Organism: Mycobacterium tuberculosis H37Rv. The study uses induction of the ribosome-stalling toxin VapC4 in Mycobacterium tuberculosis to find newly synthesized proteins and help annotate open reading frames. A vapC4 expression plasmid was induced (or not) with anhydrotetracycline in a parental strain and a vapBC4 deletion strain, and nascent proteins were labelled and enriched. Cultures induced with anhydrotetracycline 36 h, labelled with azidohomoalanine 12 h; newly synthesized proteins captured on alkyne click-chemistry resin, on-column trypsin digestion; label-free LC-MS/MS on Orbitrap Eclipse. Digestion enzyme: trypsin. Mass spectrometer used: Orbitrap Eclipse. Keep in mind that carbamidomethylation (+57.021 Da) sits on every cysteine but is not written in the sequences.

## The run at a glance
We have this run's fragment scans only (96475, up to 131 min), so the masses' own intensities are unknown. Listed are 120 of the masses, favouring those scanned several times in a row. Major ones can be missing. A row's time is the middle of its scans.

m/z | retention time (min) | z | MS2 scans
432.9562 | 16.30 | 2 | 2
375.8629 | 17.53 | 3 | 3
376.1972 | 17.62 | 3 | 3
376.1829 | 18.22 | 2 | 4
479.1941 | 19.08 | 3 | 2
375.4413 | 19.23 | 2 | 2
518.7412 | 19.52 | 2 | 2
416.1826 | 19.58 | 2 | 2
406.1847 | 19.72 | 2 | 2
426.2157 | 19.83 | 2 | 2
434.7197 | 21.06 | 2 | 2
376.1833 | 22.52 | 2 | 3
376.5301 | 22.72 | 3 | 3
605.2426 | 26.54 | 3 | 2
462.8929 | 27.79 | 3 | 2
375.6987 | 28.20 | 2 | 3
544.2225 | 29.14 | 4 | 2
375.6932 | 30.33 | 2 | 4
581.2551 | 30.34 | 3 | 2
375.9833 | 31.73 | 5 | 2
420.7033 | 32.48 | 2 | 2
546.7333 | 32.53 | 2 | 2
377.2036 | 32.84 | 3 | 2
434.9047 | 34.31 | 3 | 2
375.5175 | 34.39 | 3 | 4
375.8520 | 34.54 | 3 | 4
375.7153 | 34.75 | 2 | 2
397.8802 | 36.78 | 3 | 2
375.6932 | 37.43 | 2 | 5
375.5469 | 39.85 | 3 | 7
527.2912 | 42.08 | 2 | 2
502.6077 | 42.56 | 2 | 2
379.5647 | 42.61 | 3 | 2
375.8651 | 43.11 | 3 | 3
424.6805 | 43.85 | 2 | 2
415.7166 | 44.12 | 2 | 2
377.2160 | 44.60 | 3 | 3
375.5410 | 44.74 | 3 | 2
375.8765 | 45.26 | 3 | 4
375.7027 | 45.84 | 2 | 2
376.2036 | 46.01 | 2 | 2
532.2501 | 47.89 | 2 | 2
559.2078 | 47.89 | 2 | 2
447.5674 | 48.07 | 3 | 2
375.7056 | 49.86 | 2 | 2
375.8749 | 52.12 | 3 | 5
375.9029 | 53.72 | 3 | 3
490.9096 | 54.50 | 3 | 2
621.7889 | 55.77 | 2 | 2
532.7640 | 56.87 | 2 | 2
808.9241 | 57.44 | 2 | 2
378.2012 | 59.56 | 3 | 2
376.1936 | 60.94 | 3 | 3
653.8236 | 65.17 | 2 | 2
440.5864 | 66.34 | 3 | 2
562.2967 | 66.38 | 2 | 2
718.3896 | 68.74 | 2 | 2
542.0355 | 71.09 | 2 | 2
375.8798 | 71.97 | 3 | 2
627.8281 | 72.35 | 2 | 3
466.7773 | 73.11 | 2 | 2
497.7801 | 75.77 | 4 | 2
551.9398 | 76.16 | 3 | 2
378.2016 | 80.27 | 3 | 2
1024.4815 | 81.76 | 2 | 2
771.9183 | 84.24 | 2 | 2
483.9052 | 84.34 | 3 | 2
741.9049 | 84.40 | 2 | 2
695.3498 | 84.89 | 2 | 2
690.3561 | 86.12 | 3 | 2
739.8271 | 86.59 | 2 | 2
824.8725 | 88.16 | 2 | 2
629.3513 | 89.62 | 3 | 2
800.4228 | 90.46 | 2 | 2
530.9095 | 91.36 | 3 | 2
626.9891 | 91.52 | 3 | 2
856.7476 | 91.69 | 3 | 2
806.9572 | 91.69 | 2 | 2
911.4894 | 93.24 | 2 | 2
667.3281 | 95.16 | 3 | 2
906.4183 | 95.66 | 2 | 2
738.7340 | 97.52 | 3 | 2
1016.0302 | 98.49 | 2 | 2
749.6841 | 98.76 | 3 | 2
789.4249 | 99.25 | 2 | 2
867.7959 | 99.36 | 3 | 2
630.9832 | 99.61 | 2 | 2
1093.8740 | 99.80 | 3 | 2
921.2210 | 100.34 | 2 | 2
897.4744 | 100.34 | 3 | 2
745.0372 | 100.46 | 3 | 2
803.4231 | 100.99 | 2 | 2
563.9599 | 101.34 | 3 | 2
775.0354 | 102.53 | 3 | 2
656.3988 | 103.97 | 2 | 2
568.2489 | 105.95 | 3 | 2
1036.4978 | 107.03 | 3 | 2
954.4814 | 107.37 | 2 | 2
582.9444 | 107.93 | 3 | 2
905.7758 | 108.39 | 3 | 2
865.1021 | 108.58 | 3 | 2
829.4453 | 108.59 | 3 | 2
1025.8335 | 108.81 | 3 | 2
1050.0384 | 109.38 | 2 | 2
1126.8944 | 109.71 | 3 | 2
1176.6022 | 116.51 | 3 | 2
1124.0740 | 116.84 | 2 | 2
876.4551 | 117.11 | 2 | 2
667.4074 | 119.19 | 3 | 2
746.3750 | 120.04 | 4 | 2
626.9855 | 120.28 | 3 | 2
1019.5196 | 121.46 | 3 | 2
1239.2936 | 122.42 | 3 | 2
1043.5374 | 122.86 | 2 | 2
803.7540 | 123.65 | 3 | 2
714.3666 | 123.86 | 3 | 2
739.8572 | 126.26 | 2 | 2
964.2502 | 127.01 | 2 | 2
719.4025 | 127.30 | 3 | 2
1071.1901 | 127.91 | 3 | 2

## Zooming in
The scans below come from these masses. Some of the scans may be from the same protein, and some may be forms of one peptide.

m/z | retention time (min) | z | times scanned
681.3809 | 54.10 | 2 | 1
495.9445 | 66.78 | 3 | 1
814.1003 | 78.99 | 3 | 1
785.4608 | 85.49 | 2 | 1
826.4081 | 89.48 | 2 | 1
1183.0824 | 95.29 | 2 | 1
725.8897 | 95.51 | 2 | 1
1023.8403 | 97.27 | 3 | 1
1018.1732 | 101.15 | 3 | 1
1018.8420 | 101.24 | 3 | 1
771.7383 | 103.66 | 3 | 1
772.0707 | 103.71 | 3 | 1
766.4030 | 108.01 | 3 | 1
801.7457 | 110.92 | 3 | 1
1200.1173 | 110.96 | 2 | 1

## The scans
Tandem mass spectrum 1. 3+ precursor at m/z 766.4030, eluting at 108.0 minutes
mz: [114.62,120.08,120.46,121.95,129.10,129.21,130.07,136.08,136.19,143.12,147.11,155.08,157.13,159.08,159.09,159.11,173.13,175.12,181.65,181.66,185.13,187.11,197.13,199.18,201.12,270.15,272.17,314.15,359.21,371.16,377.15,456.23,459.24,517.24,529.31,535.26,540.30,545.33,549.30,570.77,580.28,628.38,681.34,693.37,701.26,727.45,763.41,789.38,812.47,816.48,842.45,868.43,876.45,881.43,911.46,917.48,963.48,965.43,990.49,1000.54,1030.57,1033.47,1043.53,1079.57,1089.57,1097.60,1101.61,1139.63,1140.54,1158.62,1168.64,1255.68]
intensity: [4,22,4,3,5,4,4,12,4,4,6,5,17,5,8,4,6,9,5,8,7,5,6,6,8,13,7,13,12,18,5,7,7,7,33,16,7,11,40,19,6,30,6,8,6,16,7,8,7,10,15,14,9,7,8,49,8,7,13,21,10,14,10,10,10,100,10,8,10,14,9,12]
Proposed peptide: MSIAGPWVSISAPGTDVVGLSPR
Assignment confidence: 0.90
Interpreted peaks:
y(1) 175.12
y(2) 272.17
y(3) 359.21
y(5) 529.31
y(6) 628.38
y(7) 727.45
y(10) 1000.54
y(11) 1097.60
y(11)++ 549.30
y(12) 1168.64
y(13) 1255.68
y(11)-H2O 1079.57
y(11)-H2O++ 540.30
b(3)-H2O 314.15
b(9)-H2O 911.46
internal PGTD 371.16
imm. W 159.09

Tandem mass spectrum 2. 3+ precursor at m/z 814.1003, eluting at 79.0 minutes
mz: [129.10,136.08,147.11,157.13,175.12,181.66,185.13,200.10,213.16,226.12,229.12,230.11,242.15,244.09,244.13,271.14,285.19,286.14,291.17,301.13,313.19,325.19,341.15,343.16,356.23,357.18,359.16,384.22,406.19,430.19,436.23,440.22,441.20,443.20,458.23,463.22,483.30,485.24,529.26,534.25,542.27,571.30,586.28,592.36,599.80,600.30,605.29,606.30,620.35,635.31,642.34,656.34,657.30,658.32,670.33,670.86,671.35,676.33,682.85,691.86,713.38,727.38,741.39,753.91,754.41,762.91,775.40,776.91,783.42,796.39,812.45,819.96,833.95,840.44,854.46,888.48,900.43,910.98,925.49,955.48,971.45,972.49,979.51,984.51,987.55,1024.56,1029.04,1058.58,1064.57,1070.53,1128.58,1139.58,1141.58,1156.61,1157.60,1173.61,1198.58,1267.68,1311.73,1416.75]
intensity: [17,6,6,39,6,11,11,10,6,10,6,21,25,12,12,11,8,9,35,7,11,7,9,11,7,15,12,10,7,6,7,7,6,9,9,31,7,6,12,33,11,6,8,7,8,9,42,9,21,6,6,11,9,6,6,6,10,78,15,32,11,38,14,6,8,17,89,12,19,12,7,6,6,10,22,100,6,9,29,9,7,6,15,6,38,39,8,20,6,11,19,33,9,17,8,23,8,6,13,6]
Proposed peptide: ALGAAVHYAAVDKDAVIVAAAGDGSK
Assignment confidence: 0.99
Interpreted peaks:
y(1) 147.11
y(3) 291.17
y(4) 406.19
y(5) 463.22
y(6) 534.25
y(7) 605.29
y(8) 676.33
y(9) 775.40
y(10) 888.48
y(11) 987.55
y(12) 1058.58
y(13) 1173.61
y(15) 1416.75
y(19)++ 910.98
y(20)++ 979.51
y(21)++ 1029.04
y(22)++ 1064.57
y(24)++ 1128.58
b(2) 185.13
b(3) 242.15
b(4) 313.19
b(5) 384.22
b(6) 483.30
b(7) 620.35
b(8) 783.42
b(9) 854.46
b(10) 925.49
b(11) 1024.56
b(12) 1139.58
b(13) 1267.68
b(14)++ 691.86
b(15)++ 727.38
b(16)++ 776.91
y(1)-H2O 129.10
y(8)-H2O 658.32
y(10)-NH3++ 436.23
b(14)-H2O++ 682.85
a(2) 157.13
a(4) 285.19
a(5) 356.23
a(7) 592.36
internal GAA 200.10
internal VI 213.16
internal AGD 244.09
internal DK 244.13
internal AAAG 271.14
internal AVD 286.14
internal HY 301.13
internal AAVD 357.18
internal DKD 359.16
internal DKDA 430.19
internal HYAA 443.20
internal VDKD 458.23
imm. Y 136.08

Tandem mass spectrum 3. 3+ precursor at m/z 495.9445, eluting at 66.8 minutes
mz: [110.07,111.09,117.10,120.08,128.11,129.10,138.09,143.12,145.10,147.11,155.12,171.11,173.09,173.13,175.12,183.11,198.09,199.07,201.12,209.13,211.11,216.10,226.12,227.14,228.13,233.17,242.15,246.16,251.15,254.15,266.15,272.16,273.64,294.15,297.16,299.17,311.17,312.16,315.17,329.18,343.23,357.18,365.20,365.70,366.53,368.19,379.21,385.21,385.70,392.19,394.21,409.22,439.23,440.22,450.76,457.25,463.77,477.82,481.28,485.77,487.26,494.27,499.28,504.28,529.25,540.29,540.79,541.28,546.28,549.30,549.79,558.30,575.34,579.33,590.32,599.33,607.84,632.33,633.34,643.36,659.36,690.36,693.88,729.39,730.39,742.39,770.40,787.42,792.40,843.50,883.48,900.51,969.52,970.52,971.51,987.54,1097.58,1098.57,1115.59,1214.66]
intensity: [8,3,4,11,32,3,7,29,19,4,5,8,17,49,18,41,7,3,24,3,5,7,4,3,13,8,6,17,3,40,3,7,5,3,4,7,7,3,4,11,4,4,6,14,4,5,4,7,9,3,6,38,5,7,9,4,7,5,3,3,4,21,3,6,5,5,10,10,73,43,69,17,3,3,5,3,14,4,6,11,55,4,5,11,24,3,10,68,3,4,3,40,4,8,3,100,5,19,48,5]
Proposed peptide: VTAVQSLQLHYAR
Assignment confidence: 0.99
Interpreted peaks:
y(1) 175.12
y(2) 246.16
y(3) 409.22
y(4) 546.28
y(4)++ 273.64
y(5) 659.36
y(6) 787.42
y(6)++ 394.21
y(7) 900.51
y(7)++ 450.76
y(8) 987.54
y(8)++ 494.27
y(9) 1115.59
y(9)++ 558.30
y(10) 1214.66
y(10)++ 607.84
y(11)++ 643.36
y(12)++ 693.88
b(2) 201.12
b(3) 272.16
b(5) 499.28
y(3)-NH3 392.19
y(4)-NH3 529.25
y(6)-NH3 770.40
y(6)-NH3++ 385.70
y(7)-NH3 883.48
y(8)-H2O 969.52
y(8)-NH3 970.52
y(9)-H2O 1097.58
y(9)-NH3 1098.57
y(9)-H2O++ 549.30
y(9)-NH3++ 549.79
y(10)-NH3++ 599.33
b(2)-H2O 183.11
b(3)-H2O 254.15
b(5)-H2O 481.28
a(2) 173.13
internal AV-CO 143.12
internal TA-CO 145.10
internal AV 171.11
internal TA 173.09
internal QS-H2O 198.09
internal QS 216.10
internal VQ 228.13
internal LQ 242.15
internal LH 251.15
internal VQS-H2O 297.16
internal AVQ 299.17
internal QSL-H2O 311.17
internal VQS 315.17
internal QSL 329.18
internal QLH 379.21
imm. H 110.07

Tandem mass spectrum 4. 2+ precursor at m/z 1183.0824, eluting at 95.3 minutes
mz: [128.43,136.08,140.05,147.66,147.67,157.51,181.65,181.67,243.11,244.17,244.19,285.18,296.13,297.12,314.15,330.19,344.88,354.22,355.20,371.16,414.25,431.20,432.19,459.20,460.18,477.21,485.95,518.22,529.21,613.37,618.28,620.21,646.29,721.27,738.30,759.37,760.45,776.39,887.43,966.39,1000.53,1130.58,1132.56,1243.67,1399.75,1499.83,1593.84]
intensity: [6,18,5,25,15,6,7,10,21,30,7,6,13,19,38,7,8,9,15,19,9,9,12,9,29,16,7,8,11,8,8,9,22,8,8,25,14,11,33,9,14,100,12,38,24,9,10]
Proposed peptide: QNAYCTEVGVLPGTDFQLQPK
Assignment confidence: 0.99
Interpreted peaks:
y(2) 244.17
y(5) 613.37
y(6) 760.45
y(10) 1130.58
y(11) 1243.67
y(13) 1399.75
b(2) 243.11
b(3) 314.15
b(4) 477.21
b(6) 738.30
b(8) 966.39
y(3)-NH3 355.20
b(3)-H2O 296.13
b(3)-NH3 297.12
b(4)-H2O 459.20
b(4)-NH3 460.18
b(5)-NH3 620.21
b(6)-NH3 721.27
internal PGTD 371.16
internal PGTDF 518.22
internal PGTDFQ 646.29
imm. Y 136.08

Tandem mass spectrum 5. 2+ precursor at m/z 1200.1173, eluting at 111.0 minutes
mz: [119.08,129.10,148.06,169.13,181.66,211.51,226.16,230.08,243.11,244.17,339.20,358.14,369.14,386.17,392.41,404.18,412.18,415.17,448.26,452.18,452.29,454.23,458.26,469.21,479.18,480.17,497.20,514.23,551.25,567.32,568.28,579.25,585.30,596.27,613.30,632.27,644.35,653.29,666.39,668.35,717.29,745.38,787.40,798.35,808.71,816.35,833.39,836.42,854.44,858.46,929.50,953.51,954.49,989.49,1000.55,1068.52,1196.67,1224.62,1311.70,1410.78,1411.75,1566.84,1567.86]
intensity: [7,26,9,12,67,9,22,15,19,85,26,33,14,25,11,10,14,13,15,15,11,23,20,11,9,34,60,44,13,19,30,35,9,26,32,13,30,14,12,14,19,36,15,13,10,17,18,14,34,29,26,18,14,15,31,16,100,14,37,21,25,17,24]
Proposed peptide: GVDNQVGYGVVDPVAALTWDVPK
Assignment confidence: 0.99
Interpreted peaks:
y(2) 244.17
y(4) 458.26
y(5) 644.35
y(6) 745.38
y(7) 858.46
y(8) 929.50
y(9) 1000.55
y(11) 1196.67
y(12) 1311.70
y(13) 1410.78
y(15) 1566.84
b(4) 386.17
b(5) 514.23
b(6) 613.30
b(8) 833.39
b(10) 989.49
y(2)-H2O 226.16
b(4)-NH3 369.14
b(5)-NH3 497.20
b(6)-NH3 596.27
b(7)-NH3 653.29
b(8)-NH3 816.35
a(2) 129.10
internal DN 230.08
internal NQ 243.11
internal PVAA 339.20
internal DNQ 358.14
internal PVAAL 452.29

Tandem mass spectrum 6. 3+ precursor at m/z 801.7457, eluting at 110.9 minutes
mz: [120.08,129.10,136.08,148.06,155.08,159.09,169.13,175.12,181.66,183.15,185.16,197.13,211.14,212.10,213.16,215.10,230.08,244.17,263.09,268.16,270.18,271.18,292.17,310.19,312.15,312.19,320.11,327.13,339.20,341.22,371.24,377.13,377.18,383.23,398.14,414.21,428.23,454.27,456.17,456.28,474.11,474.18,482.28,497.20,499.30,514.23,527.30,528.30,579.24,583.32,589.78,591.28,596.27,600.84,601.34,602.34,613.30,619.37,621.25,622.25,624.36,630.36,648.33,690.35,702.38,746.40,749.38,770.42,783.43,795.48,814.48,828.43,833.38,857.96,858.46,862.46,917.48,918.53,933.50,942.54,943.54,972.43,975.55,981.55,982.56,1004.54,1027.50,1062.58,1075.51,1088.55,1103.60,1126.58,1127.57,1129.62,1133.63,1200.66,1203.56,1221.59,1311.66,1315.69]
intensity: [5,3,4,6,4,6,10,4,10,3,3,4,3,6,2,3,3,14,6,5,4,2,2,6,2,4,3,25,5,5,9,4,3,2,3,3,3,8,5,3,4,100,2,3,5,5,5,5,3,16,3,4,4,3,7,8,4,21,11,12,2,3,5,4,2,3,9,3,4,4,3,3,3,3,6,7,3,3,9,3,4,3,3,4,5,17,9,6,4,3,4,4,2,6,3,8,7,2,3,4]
Against scan 5, this peptide measures about 4.00 Da heavier. Recurring here: that scan's b(5), b(6), b(8) and y(2). Shifted by that mass: that scan's y(5) to 648.33, y(6) to 749.38, y(7) to 862.46, y(8) to 933.50, y(9) to 1004.54.
Proposed peptide: GVDNQVGYGVVDPVAALTW[Trp->Kynurenin]DVPK
Assignment confidence: 0.85
Other contenders: other (0.15)
Interpreted peaks:
y(2) 244.17
y(5) 648.33
y(6) 749.38
y(7) 862.46
y(8) 933.50
y(9) 1004.54
y(10) 1103.60
y(11) 1200.66
y(11)++ 600.84
y(12) 1315.69
b(5) 514.23
b(6) 613.30
b(8) 833.38
b(11) 1088.55
b(12) 1203.56
y(16)-H2O++ 858.46
b(5)-NH3 497.20
b(6)-NH3 596.27
b(10)-NH3 972.43
a(2) 129.10
internal PVA 268.16
internal VDP 312.15
internal PVAA 339.20
internal VGYG 377.18
imm. Y 136.08
imm. W 159.09

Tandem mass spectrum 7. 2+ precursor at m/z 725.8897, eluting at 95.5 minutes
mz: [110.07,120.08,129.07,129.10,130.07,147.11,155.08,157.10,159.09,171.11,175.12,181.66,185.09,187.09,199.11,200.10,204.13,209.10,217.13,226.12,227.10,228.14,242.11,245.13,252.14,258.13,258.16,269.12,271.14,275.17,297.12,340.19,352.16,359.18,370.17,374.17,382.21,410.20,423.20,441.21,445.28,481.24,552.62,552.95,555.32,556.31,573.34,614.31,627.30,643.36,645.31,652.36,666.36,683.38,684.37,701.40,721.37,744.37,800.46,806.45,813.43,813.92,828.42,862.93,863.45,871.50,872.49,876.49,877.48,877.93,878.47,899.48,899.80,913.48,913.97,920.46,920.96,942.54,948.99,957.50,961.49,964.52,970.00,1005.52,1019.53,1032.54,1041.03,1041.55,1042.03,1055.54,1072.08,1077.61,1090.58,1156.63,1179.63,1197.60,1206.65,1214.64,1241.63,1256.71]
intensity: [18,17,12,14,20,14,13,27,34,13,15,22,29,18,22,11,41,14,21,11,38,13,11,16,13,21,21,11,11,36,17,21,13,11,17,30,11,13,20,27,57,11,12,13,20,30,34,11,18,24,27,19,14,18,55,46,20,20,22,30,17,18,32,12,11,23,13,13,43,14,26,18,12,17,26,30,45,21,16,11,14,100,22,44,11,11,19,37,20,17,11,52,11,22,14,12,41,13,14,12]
Proposed peptide: FPELSAYQIINR
Assignment confidence: 0.99
Interpreted peaks:
y(1) 175.12
y(6) 806.45
y(7) 877.48
y(8) 964.52
y(9) 1077.61
y(10) 1206.65
y(11)++ 652.36
b(2) 245.13
b(3) 374.17
a(2) 217.13
imm. F 120.08
Probable second peptide in the scan: AGASTAWVPSPTAATLHALHYHQVDVAAVQQGLAGK, 5+, precursor 725.58. Ions: b(2) 129.07, y(1) 147.11, b(3) 200.10, y(2) 204.13, y(3) 275.17, y(5) 445.28, y(6) 573.34, y(7) 701.40, b(8) 744.37, y(8) 800.46, y(9) 871.50, y(10) 942.54, y(12) 1156.63

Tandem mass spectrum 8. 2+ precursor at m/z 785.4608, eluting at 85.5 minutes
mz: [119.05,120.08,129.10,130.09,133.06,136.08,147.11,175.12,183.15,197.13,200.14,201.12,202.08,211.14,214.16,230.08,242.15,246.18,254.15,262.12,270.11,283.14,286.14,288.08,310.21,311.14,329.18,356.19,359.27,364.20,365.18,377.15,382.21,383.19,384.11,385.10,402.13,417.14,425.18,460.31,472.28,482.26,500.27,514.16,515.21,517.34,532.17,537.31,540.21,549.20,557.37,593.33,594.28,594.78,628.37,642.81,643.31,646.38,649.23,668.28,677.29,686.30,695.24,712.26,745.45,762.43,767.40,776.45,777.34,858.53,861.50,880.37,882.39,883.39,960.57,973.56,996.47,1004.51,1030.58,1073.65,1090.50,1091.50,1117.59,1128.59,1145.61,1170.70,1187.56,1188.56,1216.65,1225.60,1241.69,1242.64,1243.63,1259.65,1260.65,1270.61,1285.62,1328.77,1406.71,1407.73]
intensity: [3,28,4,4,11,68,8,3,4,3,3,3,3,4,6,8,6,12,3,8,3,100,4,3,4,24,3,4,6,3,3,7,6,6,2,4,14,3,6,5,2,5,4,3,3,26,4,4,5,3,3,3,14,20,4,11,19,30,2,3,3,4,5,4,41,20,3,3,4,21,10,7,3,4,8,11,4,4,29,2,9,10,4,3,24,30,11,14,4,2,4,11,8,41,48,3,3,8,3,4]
Proposed peptide: QLSAPLVVPQPPAPR
Assignment confidence: 0.90
Interpreted peaks:
y(1) 175.12
y(5) 537.31
y(7) 762.43
y(8) 861.50
y(9) 960.57
y(10) 1073.65
y(11) 1170.70
y(13) 1328.77
b(2) 242.15
b(3) 329.18
b(4)-H2O 382.21
b(4)-NH3 383.19
b(6)-NH3 593.33
a(2) 214.16
parent-H2O++ 776.45
Probable second peptide in the scan: YFNDGDIVEGTIVK, 2+, precursor 785.39. Ions: y(1) 147.11, y(2) 246.18, b(2) 311.14, y(3) 359.27, b(3) 425.18, y(4) 460.31, y(5) 517.34, b(4) 540.21, y(6) 646.38, b(6) 712.26, y(7) 745.45, y(8) 858.53, y(9) 973.56, y(10) 1030.58, y(11) 1145.61, y(12) 1259.65, y(13) 1406.71

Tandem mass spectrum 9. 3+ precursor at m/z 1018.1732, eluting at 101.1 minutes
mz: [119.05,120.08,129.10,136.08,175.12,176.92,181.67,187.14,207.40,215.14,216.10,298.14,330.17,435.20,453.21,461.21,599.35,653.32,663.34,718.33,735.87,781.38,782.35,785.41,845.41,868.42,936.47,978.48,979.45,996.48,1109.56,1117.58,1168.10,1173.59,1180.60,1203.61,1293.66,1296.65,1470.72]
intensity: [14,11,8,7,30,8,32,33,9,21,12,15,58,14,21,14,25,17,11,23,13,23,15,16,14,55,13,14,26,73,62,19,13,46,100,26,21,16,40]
Proposed peptide: TLDMWATALEANKDQAIAIQSQTVYDR
Assignment confidence: 0.99
Interpreted peaks:
y(1) 175.12
y(3) 453.21
y(5) 653.32
y(6) 781.38
y(7) 868.42
y(8) 996.48
y(9) 1109.56
y(10) 1180.60
y(20)++ 1117.58
y(21)++ 1168.10
y(22)++ 1203.61
y(23)++ 1296.65
b(2) 215.14
b(3) 330.17
b(4) 461.21
b(6) 718.33
y(3)-H2O 435.20
y(8)-NH3 979.45
a(2) 187.14
internal QS 216.10
imm. Y 136.08

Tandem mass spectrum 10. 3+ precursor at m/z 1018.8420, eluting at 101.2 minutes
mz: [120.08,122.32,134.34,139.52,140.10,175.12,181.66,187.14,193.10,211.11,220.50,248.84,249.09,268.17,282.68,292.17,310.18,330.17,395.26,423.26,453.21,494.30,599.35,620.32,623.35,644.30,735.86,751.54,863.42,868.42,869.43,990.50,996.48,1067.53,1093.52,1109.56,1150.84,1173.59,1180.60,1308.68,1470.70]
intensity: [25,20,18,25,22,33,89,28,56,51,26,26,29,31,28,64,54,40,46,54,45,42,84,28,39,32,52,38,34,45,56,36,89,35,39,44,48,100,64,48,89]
Proposed peptide: TLDMWATALEANKDQAIAIQSQTVYDR at M+2
Assignment confidence: 0.90
Interpreted peaks:
y(1) 175.12
y(3) 453.21
y(7) 868.42
y(8) 996.48
y(9) 1109.56
y(10) 1180.60
b(3) 330.17
a(2) 187.14

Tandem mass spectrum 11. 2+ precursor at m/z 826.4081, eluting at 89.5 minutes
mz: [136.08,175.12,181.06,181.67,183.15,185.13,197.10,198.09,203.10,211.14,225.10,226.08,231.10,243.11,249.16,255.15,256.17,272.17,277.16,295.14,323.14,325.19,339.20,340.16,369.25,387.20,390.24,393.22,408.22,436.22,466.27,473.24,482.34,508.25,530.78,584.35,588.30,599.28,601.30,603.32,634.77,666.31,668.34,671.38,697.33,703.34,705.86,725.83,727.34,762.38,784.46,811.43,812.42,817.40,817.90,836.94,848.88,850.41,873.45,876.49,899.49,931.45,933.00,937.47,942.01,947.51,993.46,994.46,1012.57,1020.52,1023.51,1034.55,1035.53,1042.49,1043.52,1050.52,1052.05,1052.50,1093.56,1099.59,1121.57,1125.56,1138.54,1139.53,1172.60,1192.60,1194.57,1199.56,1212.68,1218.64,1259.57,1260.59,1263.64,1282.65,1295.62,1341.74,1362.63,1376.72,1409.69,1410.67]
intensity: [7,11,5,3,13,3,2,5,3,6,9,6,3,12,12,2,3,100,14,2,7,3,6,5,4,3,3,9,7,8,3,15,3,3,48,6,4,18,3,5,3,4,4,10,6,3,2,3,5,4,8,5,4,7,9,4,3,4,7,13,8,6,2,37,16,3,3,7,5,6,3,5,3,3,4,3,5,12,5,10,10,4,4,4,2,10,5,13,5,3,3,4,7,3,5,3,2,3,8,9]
Proposed peptide: QNPIFDPLQPDDPR
Assignment confidence: 0.99
Interpreted peaks:
y(1) 175.12
y(2) 272.17
y(3) 387.20
y(5) 599.28
y(6) 727.34
y(8) 937.47
y(9) 1052.50
y(10) 1199.56
y(12) 1409.69
y(13)++ 762.38
b(2) 243.11
b(3) 340.16
y(2)-NH3 255.15
y(11)-NH3 1295.62
b(2)-H2O 225.10
b(2)-NH3 226.08
b(3)-NH3 323.14
b(4)-NH3 436.22
b(6)-H2O 697.33
b(9)-H2O 1035.53
b(12)-H2O 1362.63
parent-H2O++ 817.40
parent-NH3++ 817.90
internal NPI 325.19
internal PLQ 339.20
internal PIFD 473.24
internal PLQPDD 666.31

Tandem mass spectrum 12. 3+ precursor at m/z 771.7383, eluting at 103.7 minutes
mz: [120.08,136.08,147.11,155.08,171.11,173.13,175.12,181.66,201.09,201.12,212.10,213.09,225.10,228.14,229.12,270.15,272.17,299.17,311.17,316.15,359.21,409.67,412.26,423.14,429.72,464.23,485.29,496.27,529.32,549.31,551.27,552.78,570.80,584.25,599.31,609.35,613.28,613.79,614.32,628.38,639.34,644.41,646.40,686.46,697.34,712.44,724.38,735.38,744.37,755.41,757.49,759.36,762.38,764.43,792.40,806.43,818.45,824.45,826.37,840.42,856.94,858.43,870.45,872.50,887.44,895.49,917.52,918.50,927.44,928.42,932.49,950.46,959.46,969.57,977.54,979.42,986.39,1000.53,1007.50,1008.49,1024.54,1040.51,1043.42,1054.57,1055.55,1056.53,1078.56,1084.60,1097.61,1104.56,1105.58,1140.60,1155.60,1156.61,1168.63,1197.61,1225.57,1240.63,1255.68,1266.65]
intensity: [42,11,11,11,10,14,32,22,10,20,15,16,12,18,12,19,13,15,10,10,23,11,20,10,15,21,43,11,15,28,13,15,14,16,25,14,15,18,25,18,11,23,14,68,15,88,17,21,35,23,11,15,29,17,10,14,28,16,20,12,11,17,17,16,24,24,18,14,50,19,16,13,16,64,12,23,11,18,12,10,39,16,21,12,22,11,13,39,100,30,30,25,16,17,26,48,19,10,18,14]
Compared with scan 1, the neutral mass is about 16.01 Da heavier. Shared peaks include scan 1's y(3), y(5), y(6), y(10), y(11), y(11)++, y(12) and y(13).
Proposed peptide: M[Oxidation]SIAGPWVSISAPGTDVVGLSPR
Assignment confidence: 0.99
Interpreted peaks:
y(1) 175.12
y(2) 272.17
y(3) 359.21
y(5) 529.32
y(6) 628.38
y(10) 1000.53
y(11) 1097.61
y(11)++ 549.31
y(12) 1168.63
y(13) 1255.68
b(7) 759.36
b(8) 858.43
y(4)-NH3++ 228.14
y(8)-H2O 824.45
b(8)-H2O 840.42
b(9)-H2O 927.44
b(10)-H2O 1040.51
internal TDV 316.15
Probable second peptide in the scan: SHMEVLDDLNAIGFANGVGPGVYDIHSPR, 4+, precursor 770.88. Ions: b(2) 225.10, y(4) 496.27, b(5) 584.25, y(5) 609.35, b(6) 697.34, y(6) 724.38, y(7) 887.44, y(11) 1197.61, b(11) 1225.57

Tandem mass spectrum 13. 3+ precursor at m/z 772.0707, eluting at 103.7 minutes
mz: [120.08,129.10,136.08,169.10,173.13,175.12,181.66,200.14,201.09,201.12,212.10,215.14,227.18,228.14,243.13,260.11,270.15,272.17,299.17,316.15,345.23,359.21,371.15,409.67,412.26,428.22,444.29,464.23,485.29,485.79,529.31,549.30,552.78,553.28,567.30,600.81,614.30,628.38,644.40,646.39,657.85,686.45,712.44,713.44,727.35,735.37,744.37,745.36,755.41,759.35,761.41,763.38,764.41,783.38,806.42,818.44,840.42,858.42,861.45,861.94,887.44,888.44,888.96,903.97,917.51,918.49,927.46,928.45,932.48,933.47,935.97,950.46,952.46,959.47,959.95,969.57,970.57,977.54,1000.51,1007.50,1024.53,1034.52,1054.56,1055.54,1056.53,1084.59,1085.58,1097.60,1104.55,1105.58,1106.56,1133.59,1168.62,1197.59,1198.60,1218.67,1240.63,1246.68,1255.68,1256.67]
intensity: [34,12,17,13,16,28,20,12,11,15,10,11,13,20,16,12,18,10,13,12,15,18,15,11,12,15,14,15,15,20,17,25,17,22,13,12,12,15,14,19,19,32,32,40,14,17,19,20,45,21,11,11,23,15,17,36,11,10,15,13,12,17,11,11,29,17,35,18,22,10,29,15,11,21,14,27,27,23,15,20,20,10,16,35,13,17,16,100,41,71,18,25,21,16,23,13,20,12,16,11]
Proposed peptide: M[Oxidation]SIAGPWVSISAPGTDVVGLSPR at M+1
Assignment confidence: 0.60
Other contenders: MSIAGPW[Oxidation]VSISAPGTDVVGLSPR at M+1 (0.25)
Localization is not certain.
Interpreted peaks for the first candidate:
y(1) 175.12
y(2) 272.17
y(3) 359.21
y(5) 529.31
y(6) 628.38
y(11) 1097.60
y(11)++ 549.30
y(12) 1168.62
y(13) 1255.68
b(7) 759.35
b(8) 858.42
y(4)-NH3++ 228.14
b(12)-H2O 1198.60

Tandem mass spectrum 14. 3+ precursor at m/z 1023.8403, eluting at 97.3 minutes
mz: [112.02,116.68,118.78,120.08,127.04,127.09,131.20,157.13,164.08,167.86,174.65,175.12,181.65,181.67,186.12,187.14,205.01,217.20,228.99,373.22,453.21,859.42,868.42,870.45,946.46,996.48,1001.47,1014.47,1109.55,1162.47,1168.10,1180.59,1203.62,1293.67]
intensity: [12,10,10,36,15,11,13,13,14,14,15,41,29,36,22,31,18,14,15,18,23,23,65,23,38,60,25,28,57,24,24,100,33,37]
Proposed peptide: TLDM[Oxidation]WATALEANKDQAIAIQSQTVYDR at M+1
Assignment confidence: 0.80
Other contenders: TLDMW[Oxidation]ATALEANKDQAIAIQSQTVYDR at M+1 (0.05)
Localization is not certain.
Interpreted peaks for the first candidate:
y(1) 175.12
y(3) 453.21
y(7) 868.42
y(8) 996.48
y(9) 1109.55
y(10) 1180.59
y(11) 1293.67
y(21)++ 1168.10
y(22)++ 1203.62
b(9)-H2O 1001.47
a(2) 187.14

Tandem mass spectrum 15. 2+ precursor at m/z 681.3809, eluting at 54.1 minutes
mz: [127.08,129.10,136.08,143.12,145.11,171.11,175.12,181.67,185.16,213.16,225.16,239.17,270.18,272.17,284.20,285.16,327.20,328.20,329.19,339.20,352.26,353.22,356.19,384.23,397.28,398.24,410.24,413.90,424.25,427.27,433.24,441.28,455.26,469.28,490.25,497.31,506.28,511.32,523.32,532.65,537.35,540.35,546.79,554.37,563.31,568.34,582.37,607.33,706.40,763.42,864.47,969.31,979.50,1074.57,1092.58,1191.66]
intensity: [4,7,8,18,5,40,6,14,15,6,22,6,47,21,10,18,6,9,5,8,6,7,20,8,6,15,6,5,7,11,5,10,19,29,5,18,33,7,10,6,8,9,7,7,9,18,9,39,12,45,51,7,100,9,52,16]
Proposed peptide: VAVIDTGVTPHPR
Assignment confidence: 0.99
Interpreted peaks:
y(1) 175.12
y(2) 272.17
y(4) 506.28
y(5) 607.33
y(6) 706.40
y(7) 763.42
y(8) 864.47
y(9) 979.50
y(9)++ 490.25
y(10) 1092.58
y(10)++ 546.79
y(11) 1191.66
b(2) 171.11
b(3) 270.18
y(10)-H2O 1074.57
a(2) 143.12
internal VI-CO 185.16
internal VI 213.16
internal AVI 284.20

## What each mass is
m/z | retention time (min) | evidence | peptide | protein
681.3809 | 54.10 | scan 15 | VAVIDTGVTPHPR | mycP5
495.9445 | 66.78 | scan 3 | VTAVQSLQLHYAR | pcaA
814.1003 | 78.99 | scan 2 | ALGAAVHYAAVDKDAVIVAAAGDGSK | mycP5
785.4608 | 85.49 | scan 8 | QLSAPLVVPQPPAPR | mycP5
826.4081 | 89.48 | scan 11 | QNPIFDPLQPDDPR | mycP5
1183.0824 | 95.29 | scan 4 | QNAYCTEVGVLPGTDFQLQPK | mycP5
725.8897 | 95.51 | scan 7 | FPELSAYQIINR | mycP5
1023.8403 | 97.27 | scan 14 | TLDM[Oxidation]WATALEANKDQAIAIQSQTVYDR at M+1 (site uncertain) | pcaA
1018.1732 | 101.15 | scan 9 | TLDMWATALEANKDQAIAIQSQTVYDR | pcaA
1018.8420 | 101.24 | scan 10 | TLDMWATALEANKDQAIAIQSQTVYDR at M+2 | pcaA
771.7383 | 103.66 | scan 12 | M[Oxidation]SIAGPWVSISAPGTDVVGLSPR | mycP5
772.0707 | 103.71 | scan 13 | M[Oxidation]SIAGPWVSISAPGTDVVGLSPR at M+1 (site uncertain) | mycP5
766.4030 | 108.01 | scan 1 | MSIAGPWVSISAPGTDVVGLSPR | mycP5
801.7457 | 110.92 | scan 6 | GVDNQVGYGVVDPVAALTW[Trp->Kynurenin]DVPK | mycP5
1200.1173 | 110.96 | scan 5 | GVDNQVGYGVVDPVAALTWDVPK | mycP5

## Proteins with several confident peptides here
- Scans 1, 2, 4, 5, 6, 7, 8, 11, 12, 13 and 15: 8 peptides of Mycosin-5 (mycP5, O53945). These scans cover residues 64-84, 105-117, 345-370, 375-388, 422-444, 483-494, 505-527 and 535-549 of its 585 residues.
- Scans 3, 9, 10 and 14: 2 peptides of Cyclopropane mycolic acid synthase 3 (pcaA, P9WPB3). These scans cover residues 222-261 of its 287 residues.